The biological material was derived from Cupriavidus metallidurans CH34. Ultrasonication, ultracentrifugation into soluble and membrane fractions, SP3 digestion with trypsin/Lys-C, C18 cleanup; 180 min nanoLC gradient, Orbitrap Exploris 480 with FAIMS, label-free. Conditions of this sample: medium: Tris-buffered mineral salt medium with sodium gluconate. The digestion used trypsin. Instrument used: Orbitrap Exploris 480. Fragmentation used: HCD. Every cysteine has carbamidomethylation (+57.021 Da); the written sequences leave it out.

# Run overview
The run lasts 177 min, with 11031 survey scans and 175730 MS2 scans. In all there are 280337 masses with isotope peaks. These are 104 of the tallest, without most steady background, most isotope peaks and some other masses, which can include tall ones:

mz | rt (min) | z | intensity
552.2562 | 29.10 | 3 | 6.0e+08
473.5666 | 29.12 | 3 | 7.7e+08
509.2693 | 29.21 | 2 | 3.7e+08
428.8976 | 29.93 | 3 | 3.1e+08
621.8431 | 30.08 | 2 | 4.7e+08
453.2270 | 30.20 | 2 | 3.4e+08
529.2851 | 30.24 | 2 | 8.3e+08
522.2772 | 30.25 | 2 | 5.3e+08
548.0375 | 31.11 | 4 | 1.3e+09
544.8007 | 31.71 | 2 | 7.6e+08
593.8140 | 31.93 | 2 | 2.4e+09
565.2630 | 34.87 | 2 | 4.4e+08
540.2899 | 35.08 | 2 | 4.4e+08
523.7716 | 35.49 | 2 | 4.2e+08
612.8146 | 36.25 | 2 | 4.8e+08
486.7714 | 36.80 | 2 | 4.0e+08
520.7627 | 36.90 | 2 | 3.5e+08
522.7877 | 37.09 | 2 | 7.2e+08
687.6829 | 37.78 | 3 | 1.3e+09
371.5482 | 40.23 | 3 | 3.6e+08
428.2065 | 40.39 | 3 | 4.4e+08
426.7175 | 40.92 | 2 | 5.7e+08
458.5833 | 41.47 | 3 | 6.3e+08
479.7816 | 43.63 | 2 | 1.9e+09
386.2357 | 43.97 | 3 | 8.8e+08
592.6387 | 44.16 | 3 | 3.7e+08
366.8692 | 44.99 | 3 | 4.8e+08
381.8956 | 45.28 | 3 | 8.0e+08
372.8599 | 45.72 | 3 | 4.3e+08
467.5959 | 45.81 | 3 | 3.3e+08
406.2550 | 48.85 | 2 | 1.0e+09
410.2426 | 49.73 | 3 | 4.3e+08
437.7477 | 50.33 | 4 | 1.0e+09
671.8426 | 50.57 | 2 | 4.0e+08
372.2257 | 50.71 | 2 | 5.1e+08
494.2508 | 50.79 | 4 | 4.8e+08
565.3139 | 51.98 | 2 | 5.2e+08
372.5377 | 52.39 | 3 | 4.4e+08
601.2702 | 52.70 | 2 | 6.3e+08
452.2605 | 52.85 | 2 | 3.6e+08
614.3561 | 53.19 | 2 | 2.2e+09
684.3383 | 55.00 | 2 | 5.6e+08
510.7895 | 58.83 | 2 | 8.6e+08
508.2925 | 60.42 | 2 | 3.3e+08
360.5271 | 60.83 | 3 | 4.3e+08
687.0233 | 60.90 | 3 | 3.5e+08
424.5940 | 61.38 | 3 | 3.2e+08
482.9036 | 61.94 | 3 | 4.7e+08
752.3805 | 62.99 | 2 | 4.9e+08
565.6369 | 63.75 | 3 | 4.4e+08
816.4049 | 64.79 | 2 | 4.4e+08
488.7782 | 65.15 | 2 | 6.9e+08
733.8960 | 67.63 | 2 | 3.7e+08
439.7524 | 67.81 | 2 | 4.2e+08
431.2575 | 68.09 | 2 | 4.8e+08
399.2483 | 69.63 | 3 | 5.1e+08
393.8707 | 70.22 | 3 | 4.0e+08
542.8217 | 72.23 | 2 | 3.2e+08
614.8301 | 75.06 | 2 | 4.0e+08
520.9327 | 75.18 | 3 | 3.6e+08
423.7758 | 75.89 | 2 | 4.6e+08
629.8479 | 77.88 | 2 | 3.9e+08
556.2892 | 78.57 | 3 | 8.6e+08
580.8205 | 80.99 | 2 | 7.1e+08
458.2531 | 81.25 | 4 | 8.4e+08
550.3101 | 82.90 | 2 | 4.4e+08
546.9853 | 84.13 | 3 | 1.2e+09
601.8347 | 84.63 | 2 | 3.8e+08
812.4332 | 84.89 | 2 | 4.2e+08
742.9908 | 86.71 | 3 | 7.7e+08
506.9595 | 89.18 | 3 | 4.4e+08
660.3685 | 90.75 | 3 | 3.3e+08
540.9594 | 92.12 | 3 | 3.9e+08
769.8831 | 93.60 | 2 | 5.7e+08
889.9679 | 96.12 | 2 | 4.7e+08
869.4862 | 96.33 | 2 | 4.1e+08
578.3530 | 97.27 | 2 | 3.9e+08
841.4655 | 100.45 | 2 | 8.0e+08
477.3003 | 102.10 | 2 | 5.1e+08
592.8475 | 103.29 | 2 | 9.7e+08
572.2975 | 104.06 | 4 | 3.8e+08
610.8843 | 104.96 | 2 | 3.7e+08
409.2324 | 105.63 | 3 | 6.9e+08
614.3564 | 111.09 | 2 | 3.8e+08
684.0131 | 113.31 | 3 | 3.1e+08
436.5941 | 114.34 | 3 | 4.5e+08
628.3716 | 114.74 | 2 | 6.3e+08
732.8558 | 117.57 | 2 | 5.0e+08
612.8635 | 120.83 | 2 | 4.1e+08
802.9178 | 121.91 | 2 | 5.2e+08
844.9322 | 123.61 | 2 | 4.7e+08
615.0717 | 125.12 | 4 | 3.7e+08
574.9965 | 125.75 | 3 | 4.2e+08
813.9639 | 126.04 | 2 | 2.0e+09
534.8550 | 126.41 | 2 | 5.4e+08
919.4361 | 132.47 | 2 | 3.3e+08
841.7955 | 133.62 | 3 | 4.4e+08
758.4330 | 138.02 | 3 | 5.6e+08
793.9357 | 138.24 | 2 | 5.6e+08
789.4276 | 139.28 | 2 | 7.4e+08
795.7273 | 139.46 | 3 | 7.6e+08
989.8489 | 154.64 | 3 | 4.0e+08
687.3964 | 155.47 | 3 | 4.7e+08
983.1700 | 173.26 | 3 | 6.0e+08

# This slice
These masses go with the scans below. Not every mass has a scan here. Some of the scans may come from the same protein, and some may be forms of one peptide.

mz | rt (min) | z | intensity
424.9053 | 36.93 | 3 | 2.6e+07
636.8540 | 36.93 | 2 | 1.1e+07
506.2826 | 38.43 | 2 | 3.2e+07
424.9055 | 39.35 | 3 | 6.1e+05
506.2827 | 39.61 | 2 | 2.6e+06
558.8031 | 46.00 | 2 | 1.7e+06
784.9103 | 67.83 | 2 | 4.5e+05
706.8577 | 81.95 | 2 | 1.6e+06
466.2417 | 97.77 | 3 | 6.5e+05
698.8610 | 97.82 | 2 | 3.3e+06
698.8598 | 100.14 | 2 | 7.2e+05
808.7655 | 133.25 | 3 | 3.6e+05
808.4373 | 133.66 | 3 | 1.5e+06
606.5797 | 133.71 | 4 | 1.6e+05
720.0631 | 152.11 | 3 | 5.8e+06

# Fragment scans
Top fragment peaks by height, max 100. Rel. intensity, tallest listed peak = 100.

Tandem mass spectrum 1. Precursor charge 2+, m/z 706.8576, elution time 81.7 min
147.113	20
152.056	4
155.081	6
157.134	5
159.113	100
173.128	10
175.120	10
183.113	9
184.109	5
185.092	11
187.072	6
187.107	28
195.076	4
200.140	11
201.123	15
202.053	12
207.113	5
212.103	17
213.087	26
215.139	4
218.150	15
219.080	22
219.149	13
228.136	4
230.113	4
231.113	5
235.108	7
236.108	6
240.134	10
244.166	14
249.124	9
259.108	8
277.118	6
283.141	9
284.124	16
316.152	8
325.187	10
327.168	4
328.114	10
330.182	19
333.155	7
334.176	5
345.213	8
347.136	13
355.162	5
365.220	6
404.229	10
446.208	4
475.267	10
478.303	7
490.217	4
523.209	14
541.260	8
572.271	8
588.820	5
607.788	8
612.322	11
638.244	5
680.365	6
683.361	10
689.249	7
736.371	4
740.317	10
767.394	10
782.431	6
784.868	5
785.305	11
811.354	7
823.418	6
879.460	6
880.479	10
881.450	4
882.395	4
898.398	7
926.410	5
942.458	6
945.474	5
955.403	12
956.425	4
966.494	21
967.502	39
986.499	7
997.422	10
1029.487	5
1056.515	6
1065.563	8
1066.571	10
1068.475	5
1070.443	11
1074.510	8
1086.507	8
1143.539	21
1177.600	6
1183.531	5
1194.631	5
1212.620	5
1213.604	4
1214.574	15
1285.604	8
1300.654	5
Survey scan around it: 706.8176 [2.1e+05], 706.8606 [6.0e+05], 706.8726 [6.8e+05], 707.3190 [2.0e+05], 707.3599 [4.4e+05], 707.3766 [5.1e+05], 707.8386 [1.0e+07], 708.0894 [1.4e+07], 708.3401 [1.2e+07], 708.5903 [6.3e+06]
Peak labels: y1 (147.113) | y2 (218.150) | y3 (365.220) | y4 (478.303) | y6 (680.365) | y7 (767.394) | y8 (880.479) | y9 (967.502) | y10 (1066.571) | y11 (1194.631) | b2 (219.080) | b3 (347.136) | b4 (446.208) | y2-H2O (200.140) | y2-NH3 (201.123) | y11-NH3 (1177.600) | y11-H2O^2+ (588.820) | b2-CH4SO (155.081) | b3-CH4SO (283.141)
Matches:
1. AM[Oxidation]QVSLSSDLFAK [0.99]
Probable second peptide in the scan: SVEFEKPNLTDPDAAAGGSCVAHAWAK, 4+, precursor 707.84. Ions: b2 (187.107) | b3 (316.152) | y3 (404.229) | y4 (475.267) | y5 (612.322) | y6 (683.361) | y7 (782.431) | y8 (942.458) | y11 (1143.539) | y12 (1214.574) | y13 (1285.604)

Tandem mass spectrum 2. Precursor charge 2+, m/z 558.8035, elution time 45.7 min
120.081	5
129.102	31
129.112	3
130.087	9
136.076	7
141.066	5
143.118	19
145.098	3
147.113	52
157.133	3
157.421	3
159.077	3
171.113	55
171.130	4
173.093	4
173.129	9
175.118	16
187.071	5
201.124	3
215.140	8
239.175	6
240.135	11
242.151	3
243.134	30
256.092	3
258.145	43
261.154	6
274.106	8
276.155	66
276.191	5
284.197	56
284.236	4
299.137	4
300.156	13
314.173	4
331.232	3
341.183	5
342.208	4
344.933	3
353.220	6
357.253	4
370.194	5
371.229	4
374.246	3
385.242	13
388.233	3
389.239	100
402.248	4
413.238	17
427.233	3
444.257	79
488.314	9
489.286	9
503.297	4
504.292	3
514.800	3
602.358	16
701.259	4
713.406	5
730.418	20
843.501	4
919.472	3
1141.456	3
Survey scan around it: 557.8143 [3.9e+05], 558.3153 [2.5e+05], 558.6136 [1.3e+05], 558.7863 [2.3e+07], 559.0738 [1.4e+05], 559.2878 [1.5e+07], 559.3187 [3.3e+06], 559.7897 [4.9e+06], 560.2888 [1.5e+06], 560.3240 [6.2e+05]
Peak labels: y1 (175.118) | y4 (388.233) | y5 (489.286) | y6 (602.358) | y7 (730.418) | y8 (843.501) | b2 (187.071) | b3 (274.106) | y7-NH3 (713.406) | b3-H2O (256.092) | a2 (159.077) | R immonium (129.112)
Matches:
1. ADSLQLTAAAR [0.90]

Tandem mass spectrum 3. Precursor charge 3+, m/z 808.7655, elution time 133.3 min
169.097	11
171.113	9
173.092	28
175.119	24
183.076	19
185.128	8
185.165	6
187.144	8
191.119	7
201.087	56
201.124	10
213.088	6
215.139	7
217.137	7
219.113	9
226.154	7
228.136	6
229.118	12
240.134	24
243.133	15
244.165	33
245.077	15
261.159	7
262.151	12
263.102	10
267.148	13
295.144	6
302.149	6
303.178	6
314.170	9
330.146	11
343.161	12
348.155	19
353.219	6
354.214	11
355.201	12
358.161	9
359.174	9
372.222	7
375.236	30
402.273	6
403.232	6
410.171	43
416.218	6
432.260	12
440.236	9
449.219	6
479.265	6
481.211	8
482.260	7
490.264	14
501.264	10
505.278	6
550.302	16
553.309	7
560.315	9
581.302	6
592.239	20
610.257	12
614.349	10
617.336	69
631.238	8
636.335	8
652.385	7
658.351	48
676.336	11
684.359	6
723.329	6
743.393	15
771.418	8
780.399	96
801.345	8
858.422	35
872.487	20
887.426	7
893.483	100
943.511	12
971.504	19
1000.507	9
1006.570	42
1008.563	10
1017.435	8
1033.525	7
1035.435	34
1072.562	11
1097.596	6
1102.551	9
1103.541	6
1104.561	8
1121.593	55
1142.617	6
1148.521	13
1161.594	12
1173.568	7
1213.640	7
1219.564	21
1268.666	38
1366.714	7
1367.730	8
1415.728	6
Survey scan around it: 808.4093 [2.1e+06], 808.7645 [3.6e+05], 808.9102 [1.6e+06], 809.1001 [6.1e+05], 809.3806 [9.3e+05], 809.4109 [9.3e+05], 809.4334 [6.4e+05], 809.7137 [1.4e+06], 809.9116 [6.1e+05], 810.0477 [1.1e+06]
Peak labels: y1 (175.119) | y3 (375.236) | y4 (490.264) | y6 (658.351) | y8 (872.487) | y9 (943.511) | y10 (1072.562) | y22^2+ (1097.596) | b3 (359.174) | b9 (887.426) | b10 (1000.507)
Matches:
1. VMQDGASVVLPAALEATLPAN[Deamidated]TVR [0.90]

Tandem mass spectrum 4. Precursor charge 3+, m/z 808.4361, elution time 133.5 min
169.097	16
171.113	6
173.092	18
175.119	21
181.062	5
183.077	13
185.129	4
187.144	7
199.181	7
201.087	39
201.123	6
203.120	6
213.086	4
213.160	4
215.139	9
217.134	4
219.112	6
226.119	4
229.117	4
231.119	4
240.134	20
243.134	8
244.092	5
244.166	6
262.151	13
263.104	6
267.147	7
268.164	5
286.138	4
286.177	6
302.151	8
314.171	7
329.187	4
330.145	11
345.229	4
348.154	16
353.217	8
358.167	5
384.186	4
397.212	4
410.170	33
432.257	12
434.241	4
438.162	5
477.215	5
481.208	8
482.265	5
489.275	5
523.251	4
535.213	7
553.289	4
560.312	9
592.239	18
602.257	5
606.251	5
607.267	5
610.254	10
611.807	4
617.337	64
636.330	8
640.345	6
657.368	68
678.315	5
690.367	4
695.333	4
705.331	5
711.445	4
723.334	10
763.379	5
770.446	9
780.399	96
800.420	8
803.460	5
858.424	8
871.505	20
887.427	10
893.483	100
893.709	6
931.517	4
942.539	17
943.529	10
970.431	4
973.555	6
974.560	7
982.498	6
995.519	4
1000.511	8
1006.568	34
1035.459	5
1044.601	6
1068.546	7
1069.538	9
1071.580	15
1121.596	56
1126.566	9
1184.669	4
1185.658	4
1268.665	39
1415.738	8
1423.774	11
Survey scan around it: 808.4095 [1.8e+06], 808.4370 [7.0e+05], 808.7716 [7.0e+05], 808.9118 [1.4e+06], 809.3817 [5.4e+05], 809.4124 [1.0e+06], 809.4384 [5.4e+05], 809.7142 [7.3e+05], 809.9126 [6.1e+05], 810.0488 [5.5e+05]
Against scan 3, the neutral mass is about 0.99 Da lighter. The peaks in common include that scan's b9, b10 and y1. Moved by the same mass: that scan's y4 to 489.275, y6 to 657.368, y8 to 871.505, y9 to 942.539, y10 to 1071.580.
Peak labels: y1 (175.119) | y4 (489.275) | y5 (560.312) | y6 (657.368) | y6^2+ (329.187) | y7 (770.446) | y8 (871.505) | y9 (942.539) | y10 (1071.580) | y11 (1184.669) | y14 (1423.774) | b2 (231.119) | b6 (602.257) | b9 (887.427) | b10 (1000.511) | y6-NH3 (640.345) | b10-H2O (982.498) | a2 (203.120)
Matches:
1. VMQDGASVVLPAALEATLPANTVR [0.99]

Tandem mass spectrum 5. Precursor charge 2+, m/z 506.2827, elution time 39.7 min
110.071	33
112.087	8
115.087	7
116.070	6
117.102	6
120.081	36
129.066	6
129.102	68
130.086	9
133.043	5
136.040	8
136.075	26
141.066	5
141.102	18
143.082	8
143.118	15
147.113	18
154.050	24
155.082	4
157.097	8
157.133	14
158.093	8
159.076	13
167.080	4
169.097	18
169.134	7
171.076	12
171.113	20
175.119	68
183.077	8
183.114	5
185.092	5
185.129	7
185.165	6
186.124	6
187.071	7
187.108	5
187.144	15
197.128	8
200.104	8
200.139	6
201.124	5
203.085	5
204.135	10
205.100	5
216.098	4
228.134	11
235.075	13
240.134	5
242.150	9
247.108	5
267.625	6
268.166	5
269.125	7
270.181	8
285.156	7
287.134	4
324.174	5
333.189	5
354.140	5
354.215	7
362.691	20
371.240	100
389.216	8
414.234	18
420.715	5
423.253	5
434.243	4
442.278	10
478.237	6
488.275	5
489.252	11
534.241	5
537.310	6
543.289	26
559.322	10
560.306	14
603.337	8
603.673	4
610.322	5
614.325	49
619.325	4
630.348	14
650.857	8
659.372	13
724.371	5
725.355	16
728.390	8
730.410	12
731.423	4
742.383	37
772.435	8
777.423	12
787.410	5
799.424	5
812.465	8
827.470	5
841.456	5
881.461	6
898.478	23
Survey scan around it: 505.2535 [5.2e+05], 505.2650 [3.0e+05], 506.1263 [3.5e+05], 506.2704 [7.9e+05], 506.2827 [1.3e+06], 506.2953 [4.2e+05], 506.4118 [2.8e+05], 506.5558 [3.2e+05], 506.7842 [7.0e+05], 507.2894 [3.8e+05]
Peak labels: y1 (175.119) | y3 (371.240) | y5 (543.289) | y6 (614.325) | y7 (742.383) | y8 (841.456) | y9 (898.478) | b2 (171.113) | b3 (270.181) | y1-NH3 (158.093) | y3-NH3 (354.215) | y7-H2O (724.371) | y7-NH3 (725.355) | y7-H2O^2+ (362.691) | a2 (143.118) | int GVQ (285.156) | R-NH3 immonium (112.087)
Matches:
1. LGVQAGDPVR [0.99]

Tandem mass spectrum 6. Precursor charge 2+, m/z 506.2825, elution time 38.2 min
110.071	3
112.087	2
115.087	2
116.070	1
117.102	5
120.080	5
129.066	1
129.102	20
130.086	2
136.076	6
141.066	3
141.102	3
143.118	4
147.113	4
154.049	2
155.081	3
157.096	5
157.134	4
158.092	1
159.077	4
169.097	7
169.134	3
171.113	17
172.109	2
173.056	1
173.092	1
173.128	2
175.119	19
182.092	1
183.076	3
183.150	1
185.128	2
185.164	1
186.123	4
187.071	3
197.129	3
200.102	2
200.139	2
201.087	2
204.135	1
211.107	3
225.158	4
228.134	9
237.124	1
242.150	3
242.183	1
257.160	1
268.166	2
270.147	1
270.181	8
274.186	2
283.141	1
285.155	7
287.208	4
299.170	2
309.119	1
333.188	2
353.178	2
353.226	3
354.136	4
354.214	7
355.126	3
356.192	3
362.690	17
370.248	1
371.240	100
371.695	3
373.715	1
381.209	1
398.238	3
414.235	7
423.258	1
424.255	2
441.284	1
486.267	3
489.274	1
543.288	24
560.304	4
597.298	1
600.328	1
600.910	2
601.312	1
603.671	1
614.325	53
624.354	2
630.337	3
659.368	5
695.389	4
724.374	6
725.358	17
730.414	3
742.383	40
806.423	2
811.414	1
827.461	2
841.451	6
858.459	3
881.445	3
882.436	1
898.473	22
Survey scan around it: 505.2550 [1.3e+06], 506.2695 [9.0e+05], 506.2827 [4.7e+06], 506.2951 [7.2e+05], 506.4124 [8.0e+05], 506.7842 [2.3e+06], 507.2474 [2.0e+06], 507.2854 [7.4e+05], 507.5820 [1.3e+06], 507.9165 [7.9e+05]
Same precursor as scan 5. Recurring here: scan 5's b3, y1, y3, y5, y6, y7, y8 and y9.
Peak labels: y1 (175.119) | y2 (274.186) | y3 (371.240) | y4 (486.267) | y5 (543.288) | y6 (614.325) | y7 (742.383) | y7^2+ (371.695) | y8 (841.451) | y9 (898.473) | b2 (171.113) | b3 (270.181) | b4 (398.238) | y1-NH3 (158.092) | y2-NH3 (257.160) | y3-H2O (353.226) | y3-NH3 (354.214) | y6-NH3 (597.298) | y7-H2O (724.374) | y7-NH3 (725.358) | y7-H2O^2+ (362.690) | y9-NH3 (881.445) | b4-NH3 (381.209) | a2 (143.118) | a3 (242.183) | int AG (129.066) | int GV-CO (129.102) | int GV (157.096) | int PV-CO (169.134) | int QA-CO (172.109) | int GD (173.056) | int PV (197.129) | int QA (200.102) | int VQ-CO (200.139) | int VQ (228.134) | int GVQ (285.155) | int VQA (299.170) | int GVQA (356.192) | R-NH3 immonium (112.087)
Matches:
1. LGVQAGDPVR [0.99]

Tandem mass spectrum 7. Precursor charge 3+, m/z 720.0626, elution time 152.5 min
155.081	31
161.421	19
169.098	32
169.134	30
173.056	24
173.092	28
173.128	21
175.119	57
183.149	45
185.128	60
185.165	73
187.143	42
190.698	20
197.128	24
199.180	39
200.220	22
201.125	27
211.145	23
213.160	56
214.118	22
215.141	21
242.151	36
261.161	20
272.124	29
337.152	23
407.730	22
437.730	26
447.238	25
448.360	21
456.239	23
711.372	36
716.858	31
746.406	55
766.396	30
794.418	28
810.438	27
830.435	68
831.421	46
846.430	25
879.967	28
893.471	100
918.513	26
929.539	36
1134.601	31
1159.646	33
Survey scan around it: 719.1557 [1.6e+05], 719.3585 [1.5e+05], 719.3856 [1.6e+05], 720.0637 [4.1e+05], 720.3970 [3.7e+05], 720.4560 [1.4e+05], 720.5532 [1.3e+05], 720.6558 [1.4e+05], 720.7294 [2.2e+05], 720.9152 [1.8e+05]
Peak labels: y7 (746.406) | y8 (893.471) | y8^2+ (447.238) | y11 (1134.601) | b2 (197.128) | b8 (711.372) | b9 (810.438) | a2 (169.134) | int AAV (242.151) | int EAA (272.124)
Matches:
1. VPAATEAAVTLGALFGNVTVEK [0.90]

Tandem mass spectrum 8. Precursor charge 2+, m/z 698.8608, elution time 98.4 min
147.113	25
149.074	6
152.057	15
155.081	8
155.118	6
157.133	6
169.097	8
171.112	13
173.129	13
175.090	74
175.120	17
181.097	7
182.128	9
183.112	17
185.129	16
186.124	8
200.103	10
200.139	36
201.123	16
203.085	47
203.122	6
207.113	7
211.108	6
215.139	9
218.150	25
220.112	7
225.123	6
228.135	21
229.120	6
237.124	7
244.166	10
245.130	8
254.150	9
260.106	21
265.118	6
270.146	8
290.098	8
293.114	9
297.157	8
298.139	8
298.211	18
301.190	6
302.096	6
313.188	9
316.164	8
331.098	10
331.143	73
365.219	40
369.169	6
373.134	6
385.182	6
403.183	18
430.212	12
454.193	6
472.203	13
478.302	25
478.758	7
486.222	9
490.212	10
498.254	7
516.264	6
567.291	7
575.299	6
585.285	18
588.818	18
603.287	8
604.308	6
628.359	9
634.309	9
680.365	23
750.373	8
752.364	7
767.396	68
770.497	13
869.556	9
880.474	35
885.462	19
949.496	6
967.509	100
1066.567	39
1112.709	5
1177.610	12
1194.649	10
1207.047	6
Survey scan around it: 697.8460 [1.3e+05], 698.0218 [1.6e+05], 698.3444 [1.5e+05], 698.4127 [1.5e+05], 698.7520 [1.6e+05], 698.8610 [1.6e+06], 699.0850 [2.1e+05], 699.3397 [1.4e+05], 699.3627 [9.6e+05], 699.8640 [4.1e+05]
Against scan 1, this peptide measures about 15.99 Da lighter. Recurring here: scan 1's y1, y2, y3, y4, y6, y7, y8 and y9. Moved by the same mass: scan 1's b2 to 203.085, b3 to 331.143, b4 to 430.212.
Peak labels: y1 (147.113) | y2 (218.150) | y3 (365.219) | y4 (478.302) | y6 (680.365) | y7 (767.396) | y8 (880.474) | y9 (967.509) | b2 (203.085) | b3 (331.143) | b4 (430.212) | y2-H2O (200.139) | y2-NH3 (201.123) | y7-NH3 (750.373) | y9-H2O (949.496) | y11-NH3 (1177.610) | y11-H2O^2+ (588.818) | a2 (175.090) | int QV (228.135) | int DL (229.120) | int MQ (260.106) | int SSD (290.098) | int LSSD (403.183)
Matches:
1. AMQVSLSSDLFAK [0.99]

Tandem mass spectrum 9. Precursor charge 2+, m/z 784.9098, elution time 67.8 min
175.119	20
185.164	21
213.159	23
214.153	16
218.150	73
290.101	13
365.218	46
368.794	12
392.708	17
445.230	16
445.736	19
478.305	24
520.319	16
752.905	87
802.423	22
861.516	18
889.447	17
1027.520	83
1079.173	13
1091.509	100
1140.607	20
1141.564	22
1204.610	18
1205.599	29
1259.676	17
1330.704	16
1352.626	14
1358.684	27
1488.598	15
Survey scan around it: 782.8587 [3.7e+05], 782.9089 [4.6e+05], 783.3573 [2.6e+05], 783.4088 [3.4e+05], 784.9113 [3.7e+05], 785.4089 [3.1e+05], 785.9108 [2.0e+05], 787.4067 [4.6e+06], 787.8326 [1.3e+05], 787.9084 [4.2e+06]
Relative to scan 1, this peptide measures about 156.10 Da heavier. Recurring here: scan 1's y2, y3 and y4.
Peak labels: y2 (218.150) | y3 (365.218) | y4 (478.305) | b7 (802.423) | b8 (889.447) | b8^2+ (445.230) | b10 (1091.509) | b11 (1204.610) | b7-H2O^2+ (392.708) | b10-CH4SO (1027.520) | b11-CH4SO (1140.607) | precursor-CH4SO^2+ (752.905) | int SSD (290.101)
Matches:
1. RAM[Oxidation]QVSLSSDLFAK [0.90]

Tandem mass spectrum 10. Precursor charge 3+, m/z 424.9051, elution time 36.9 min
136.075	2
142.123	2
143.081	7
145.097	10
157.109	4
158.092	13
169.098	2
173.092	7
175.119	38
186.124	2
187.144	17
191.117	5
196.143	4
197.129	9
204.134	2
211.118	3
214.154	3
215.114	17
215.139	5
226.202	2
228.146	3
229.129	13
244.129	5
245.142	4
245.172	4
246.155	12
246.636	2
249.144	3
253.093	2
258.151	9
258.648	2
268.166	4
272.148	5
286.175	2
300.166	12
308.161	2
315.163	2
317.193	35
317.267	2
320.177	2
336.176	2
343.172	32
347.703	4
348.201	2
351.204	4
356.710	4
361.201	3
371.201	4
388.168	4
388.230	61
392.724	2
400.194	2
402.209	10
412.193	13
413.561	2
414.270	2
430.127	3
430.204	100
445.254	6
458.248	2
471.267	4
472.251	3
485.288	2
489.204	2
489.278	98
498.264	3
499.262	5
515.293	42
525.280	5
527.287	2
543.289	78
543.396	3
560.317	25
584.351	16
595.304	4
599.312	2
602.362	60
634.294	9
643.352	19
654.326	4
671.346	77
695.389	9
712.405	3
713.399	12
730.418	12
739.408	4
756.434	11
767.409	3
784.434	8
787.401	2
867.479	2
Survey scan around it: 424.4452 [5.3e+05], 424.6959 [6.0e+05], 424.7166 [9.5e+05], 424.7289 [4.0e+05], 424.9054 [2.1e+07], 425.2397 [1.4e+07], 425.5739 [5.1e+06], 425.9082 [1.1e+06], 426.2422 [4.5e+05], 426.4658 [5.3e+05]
Relative to scan 2, the neutral mass is about 156.10 Da heavier. Recurring here: scan 2's y1, y4, y5, y6 and y7. Moved by the same mass: that scan's b2 to 343.172 (b3 here), b3 to 430.204 (b4 here).
Peak labels: y1 (175.119) | y2 (246.155) | y3 (317.193) | y4 (388.230) | y5 (489.278) | y5^2+ (245.142) | y6 (602.362) | y7 (730.418) | b2 (228.146) | b3 (343.172) | b4 (430.204) | b5 (543.289) | b5^2+ (272.148) | b6 (671.346) | b6^2+ (336.176) | b7 (784.434) | y1-H2O (157.109) | y1-NH3 (158.092) | y2-NH3 (229.129) | y3-NH3 (300.166) | y4-NH3 (371.201) | y5-H2O (471.267) | y5-NH3 (472.251) | y6-H2O (584.351) | y7-H2O (712.405) | y7-NH3 (713.399) | y7-H2O^2+ (356.710) | b2-NH3 (211.118) | b4-H2O (412.193) | b5-H2O (525.280) | b6-NH3 (654.326) | b7-NH3 (767.409) | a4 (402.209) | a5 (515.293) | a6 (643.352) | a7 (756.434) | int AA (143.081) | int TA-CO (145.097) | int TA (173.092) | int LT-CO (187.144) | int LT-H2O (197.129) | int LT (215.139) | int TAA (244.129) | int LTA-H2O (268.166) | int LTA (286.175)
Matches:
1. RADSLQLTAAAR [0.99]

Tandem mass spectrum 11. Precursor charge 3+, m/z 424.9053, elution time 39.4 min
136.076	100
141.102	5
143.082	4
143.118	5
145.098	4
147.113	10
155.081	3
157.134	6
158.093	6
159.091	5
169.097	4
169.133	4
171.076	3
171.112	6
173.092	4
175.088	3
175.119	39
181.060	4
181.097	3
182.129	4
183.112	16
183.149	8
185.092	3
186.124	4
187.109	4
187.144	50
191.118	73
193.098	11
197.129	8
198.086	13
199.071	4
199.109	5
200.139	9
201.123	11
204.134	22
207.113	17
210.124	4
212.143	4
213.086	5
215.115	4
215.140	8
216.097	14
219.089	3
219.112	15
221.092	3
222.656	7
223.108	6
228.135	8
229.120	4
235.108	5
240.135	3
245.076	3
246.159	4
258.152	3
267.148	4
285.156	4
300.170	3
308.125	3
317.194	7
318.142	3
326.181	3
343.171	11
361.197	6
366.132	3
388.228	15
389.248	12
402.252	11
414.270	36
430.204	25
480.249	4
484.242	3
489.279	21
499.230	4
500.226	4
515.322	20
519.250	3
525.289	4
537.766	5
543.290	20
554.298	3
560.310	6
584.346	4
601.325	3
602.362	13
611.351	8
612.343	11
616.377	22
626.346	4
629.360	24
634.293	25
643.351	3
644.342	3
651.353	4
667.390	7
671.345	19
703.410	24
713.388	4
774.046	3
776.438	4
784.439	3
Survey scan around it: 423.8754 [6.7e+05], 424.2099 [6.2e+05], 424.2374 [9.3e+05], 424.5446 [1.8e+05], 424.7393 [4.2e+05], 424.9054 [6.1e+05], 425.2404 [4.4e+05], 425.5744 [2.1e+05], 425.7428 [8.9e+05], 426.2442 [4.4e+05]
Same precursor as scan 10, but 2 min later. Shared peaks include that scan's b6, b7, y1, y2, y3, y4, y5 and y6.
Peak labels: y1 (175.119) | y2 (246.159) | y3 (317.194) | y4 (388.228) | y5 (489.279) | y6 (602.362) | b3 (343.171) | b4 (430.204) | b5 (543.290) | b6 (671.345) | b7 (784.439) | y1-NH3 (158.093) | y3-NH3 (300.170) | y6-H2O (584.346) | y7-NH3 (713.388) | a6 (643.351)
Matches:
1. RADSLQLTAAAR [0.99]

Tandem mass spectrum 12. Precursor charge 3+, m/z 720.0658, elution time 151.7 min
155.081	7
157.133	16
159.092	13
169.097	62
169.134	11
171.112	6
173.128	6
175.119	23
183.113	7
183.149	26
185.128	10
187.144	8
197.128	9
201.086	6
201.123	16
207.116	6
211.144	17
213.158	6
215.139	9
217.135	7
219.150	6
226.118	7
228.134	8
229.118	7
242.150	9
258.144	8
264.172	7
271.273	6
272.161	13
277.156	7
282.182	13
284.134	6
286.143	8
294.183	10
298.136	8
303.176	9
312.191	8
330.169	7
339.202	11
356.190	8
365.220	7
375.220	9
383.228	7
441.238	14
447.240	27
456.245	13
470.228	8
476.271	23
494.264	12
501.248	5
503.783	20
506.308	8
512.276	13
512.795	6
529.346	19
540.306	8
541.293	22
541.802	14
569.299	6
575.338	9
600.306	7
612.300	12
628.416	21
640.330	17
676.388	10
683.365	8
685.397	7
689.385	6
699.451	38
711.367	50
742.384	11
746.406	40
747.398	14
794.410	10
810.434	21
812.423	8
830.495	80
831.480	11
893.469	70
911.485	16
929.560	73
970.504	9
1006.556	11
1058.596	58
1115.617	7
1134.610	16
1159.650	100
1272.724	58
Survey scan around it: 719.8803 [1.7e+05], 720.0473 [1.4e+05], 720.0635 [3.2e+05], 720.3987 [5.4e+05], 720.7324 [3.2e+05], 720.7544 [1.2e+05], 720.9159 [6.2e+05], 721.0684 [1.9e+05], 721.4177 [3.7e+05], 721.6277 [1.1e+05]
Same precursor as scan 7. Recurring here: that scan's b2, b8, b9, y7, y8, y8^2+ and y11.
Peak labels: y3 (375.220) | y4 (476.271) | y5 (575.338) | y6 (689.385) | y7 (746.406) | y8 (893.469) | y8^2+ (447.240) | y9 (1006.556) | y9^2+ (503.783) | y11 (1134.610) | b2 (197.128) | b4 (339.202) | b6 (569.299) | b7 (640.330) | b8 (711.367) | b9 (810.434) | b10 (911.485) | y2-H2O (258.144) | a2 (169.134) | int AAV (242.150) | int AVT (272.161) | int PAATE (470.228)
Matches:
1. VPAATEAAVTLGALFGNVTVEK [0.99]
Probable second peptide in the scan: APLTEVMAVLLQR, 2+, precursor 720.92. Ions: b2 (169.097) | y1 (175.119) | b3 (282.182) | y2 (303.176) | b4 (383.228) | y4 (529.346) | y5 (628.416) | y6 (699.451) | b7 (742.384) | y7 (830.495) | y8 (929.560) | y9 (1058.596) | y10 (1159.650)

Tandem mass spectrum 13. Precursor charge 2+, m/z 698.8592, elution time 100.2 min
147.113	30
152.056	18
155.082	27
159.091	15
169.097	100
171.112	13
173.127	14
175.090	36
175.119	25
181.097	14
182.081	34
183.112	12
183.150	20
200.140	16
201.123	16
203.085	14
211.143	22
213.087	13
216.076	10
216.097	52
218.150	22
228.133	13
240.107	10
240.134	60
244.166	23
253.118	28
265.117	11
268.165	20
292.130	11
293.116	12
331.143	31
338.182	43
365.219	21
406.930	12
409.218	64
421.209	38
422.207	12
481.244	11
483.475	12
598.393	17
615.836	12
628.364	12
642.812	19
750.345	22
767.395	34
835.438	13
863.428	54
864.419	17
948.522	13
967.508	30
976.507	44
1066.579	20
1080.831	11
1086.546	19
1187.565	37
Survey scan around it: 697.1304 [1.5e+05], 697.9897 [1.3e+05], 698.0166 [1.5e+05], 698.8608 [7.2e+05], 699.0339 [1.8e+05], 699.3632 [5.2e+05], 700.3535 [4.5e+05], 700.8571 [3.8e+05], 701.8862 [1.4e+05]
The same precursor as scan 8, but 2 min later. Shared peaks include that scan's b2, b3, y1, y2, y3, y7 and y9.
Peak labels: y1 (147.113) | y2 (218.150) | y3 (365.219) | y7 (767.395) | y9 (967.508) | y10 (1066.579) | b2 (203.085) | b3 (331.143) | y2-H2O (200.140) | y2-NH3 (201.123) | a2 (175.090)
Matches:
1. AMQVSLSSDLFAK [0.99]

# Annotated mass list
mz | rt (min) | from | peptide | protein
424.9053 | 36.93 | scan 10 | RADSLQLTAAAR | nuoG
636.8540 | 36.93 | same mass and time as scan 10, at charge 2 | RADSLQLTAAAR | nuoG
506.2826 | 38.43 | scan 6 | LGVQAGDPVR | nuoG
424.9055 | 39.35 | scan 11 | RADSLQLTAAAR | nuoG
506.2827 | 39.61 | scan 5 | LGVQAGDPVR | nuoG
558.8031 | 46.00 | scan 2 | ADSLQLTAAAR | nuoG
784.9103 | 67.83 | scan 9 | RAM[Oxidation]QVSLSSDLFAK | nuoG
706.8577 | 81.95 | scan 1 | AM[Oxidation]QVSLSSDLFAK | nuoG
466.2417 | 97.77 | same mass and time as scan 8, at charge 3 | AMQVSLSSDLFAK | nuoG
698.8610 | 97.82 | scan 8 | AMQVSLSSDLFAK | nuoG
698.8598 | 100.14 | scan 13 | AMQVSLSSDLFAK | nuoG
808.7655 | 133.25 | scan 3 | VMQDGASVVLPAALEATLPAN[Deamidated]TVR | nuoG
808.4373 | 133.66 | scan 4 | VMQDGASVVLPAALEATLPANTVR | nuoG
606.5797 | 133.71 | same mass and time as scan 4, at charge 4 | VMQDGASVVLPAALEATLPANTVR | nuoG
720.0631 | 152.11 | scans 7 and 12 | VPAATEAAVTLGALFGNVTVEK | nuoG

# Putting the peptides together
- Scans 1, 2, 3, 4, 5, 6, 7, 8, 9, 10, 11, 12 and 13: 7 peptides of NADH-quinone oxidoreductase (nuoG, Q1LPV7). These scans cover residues 693-774 of its 790 residues.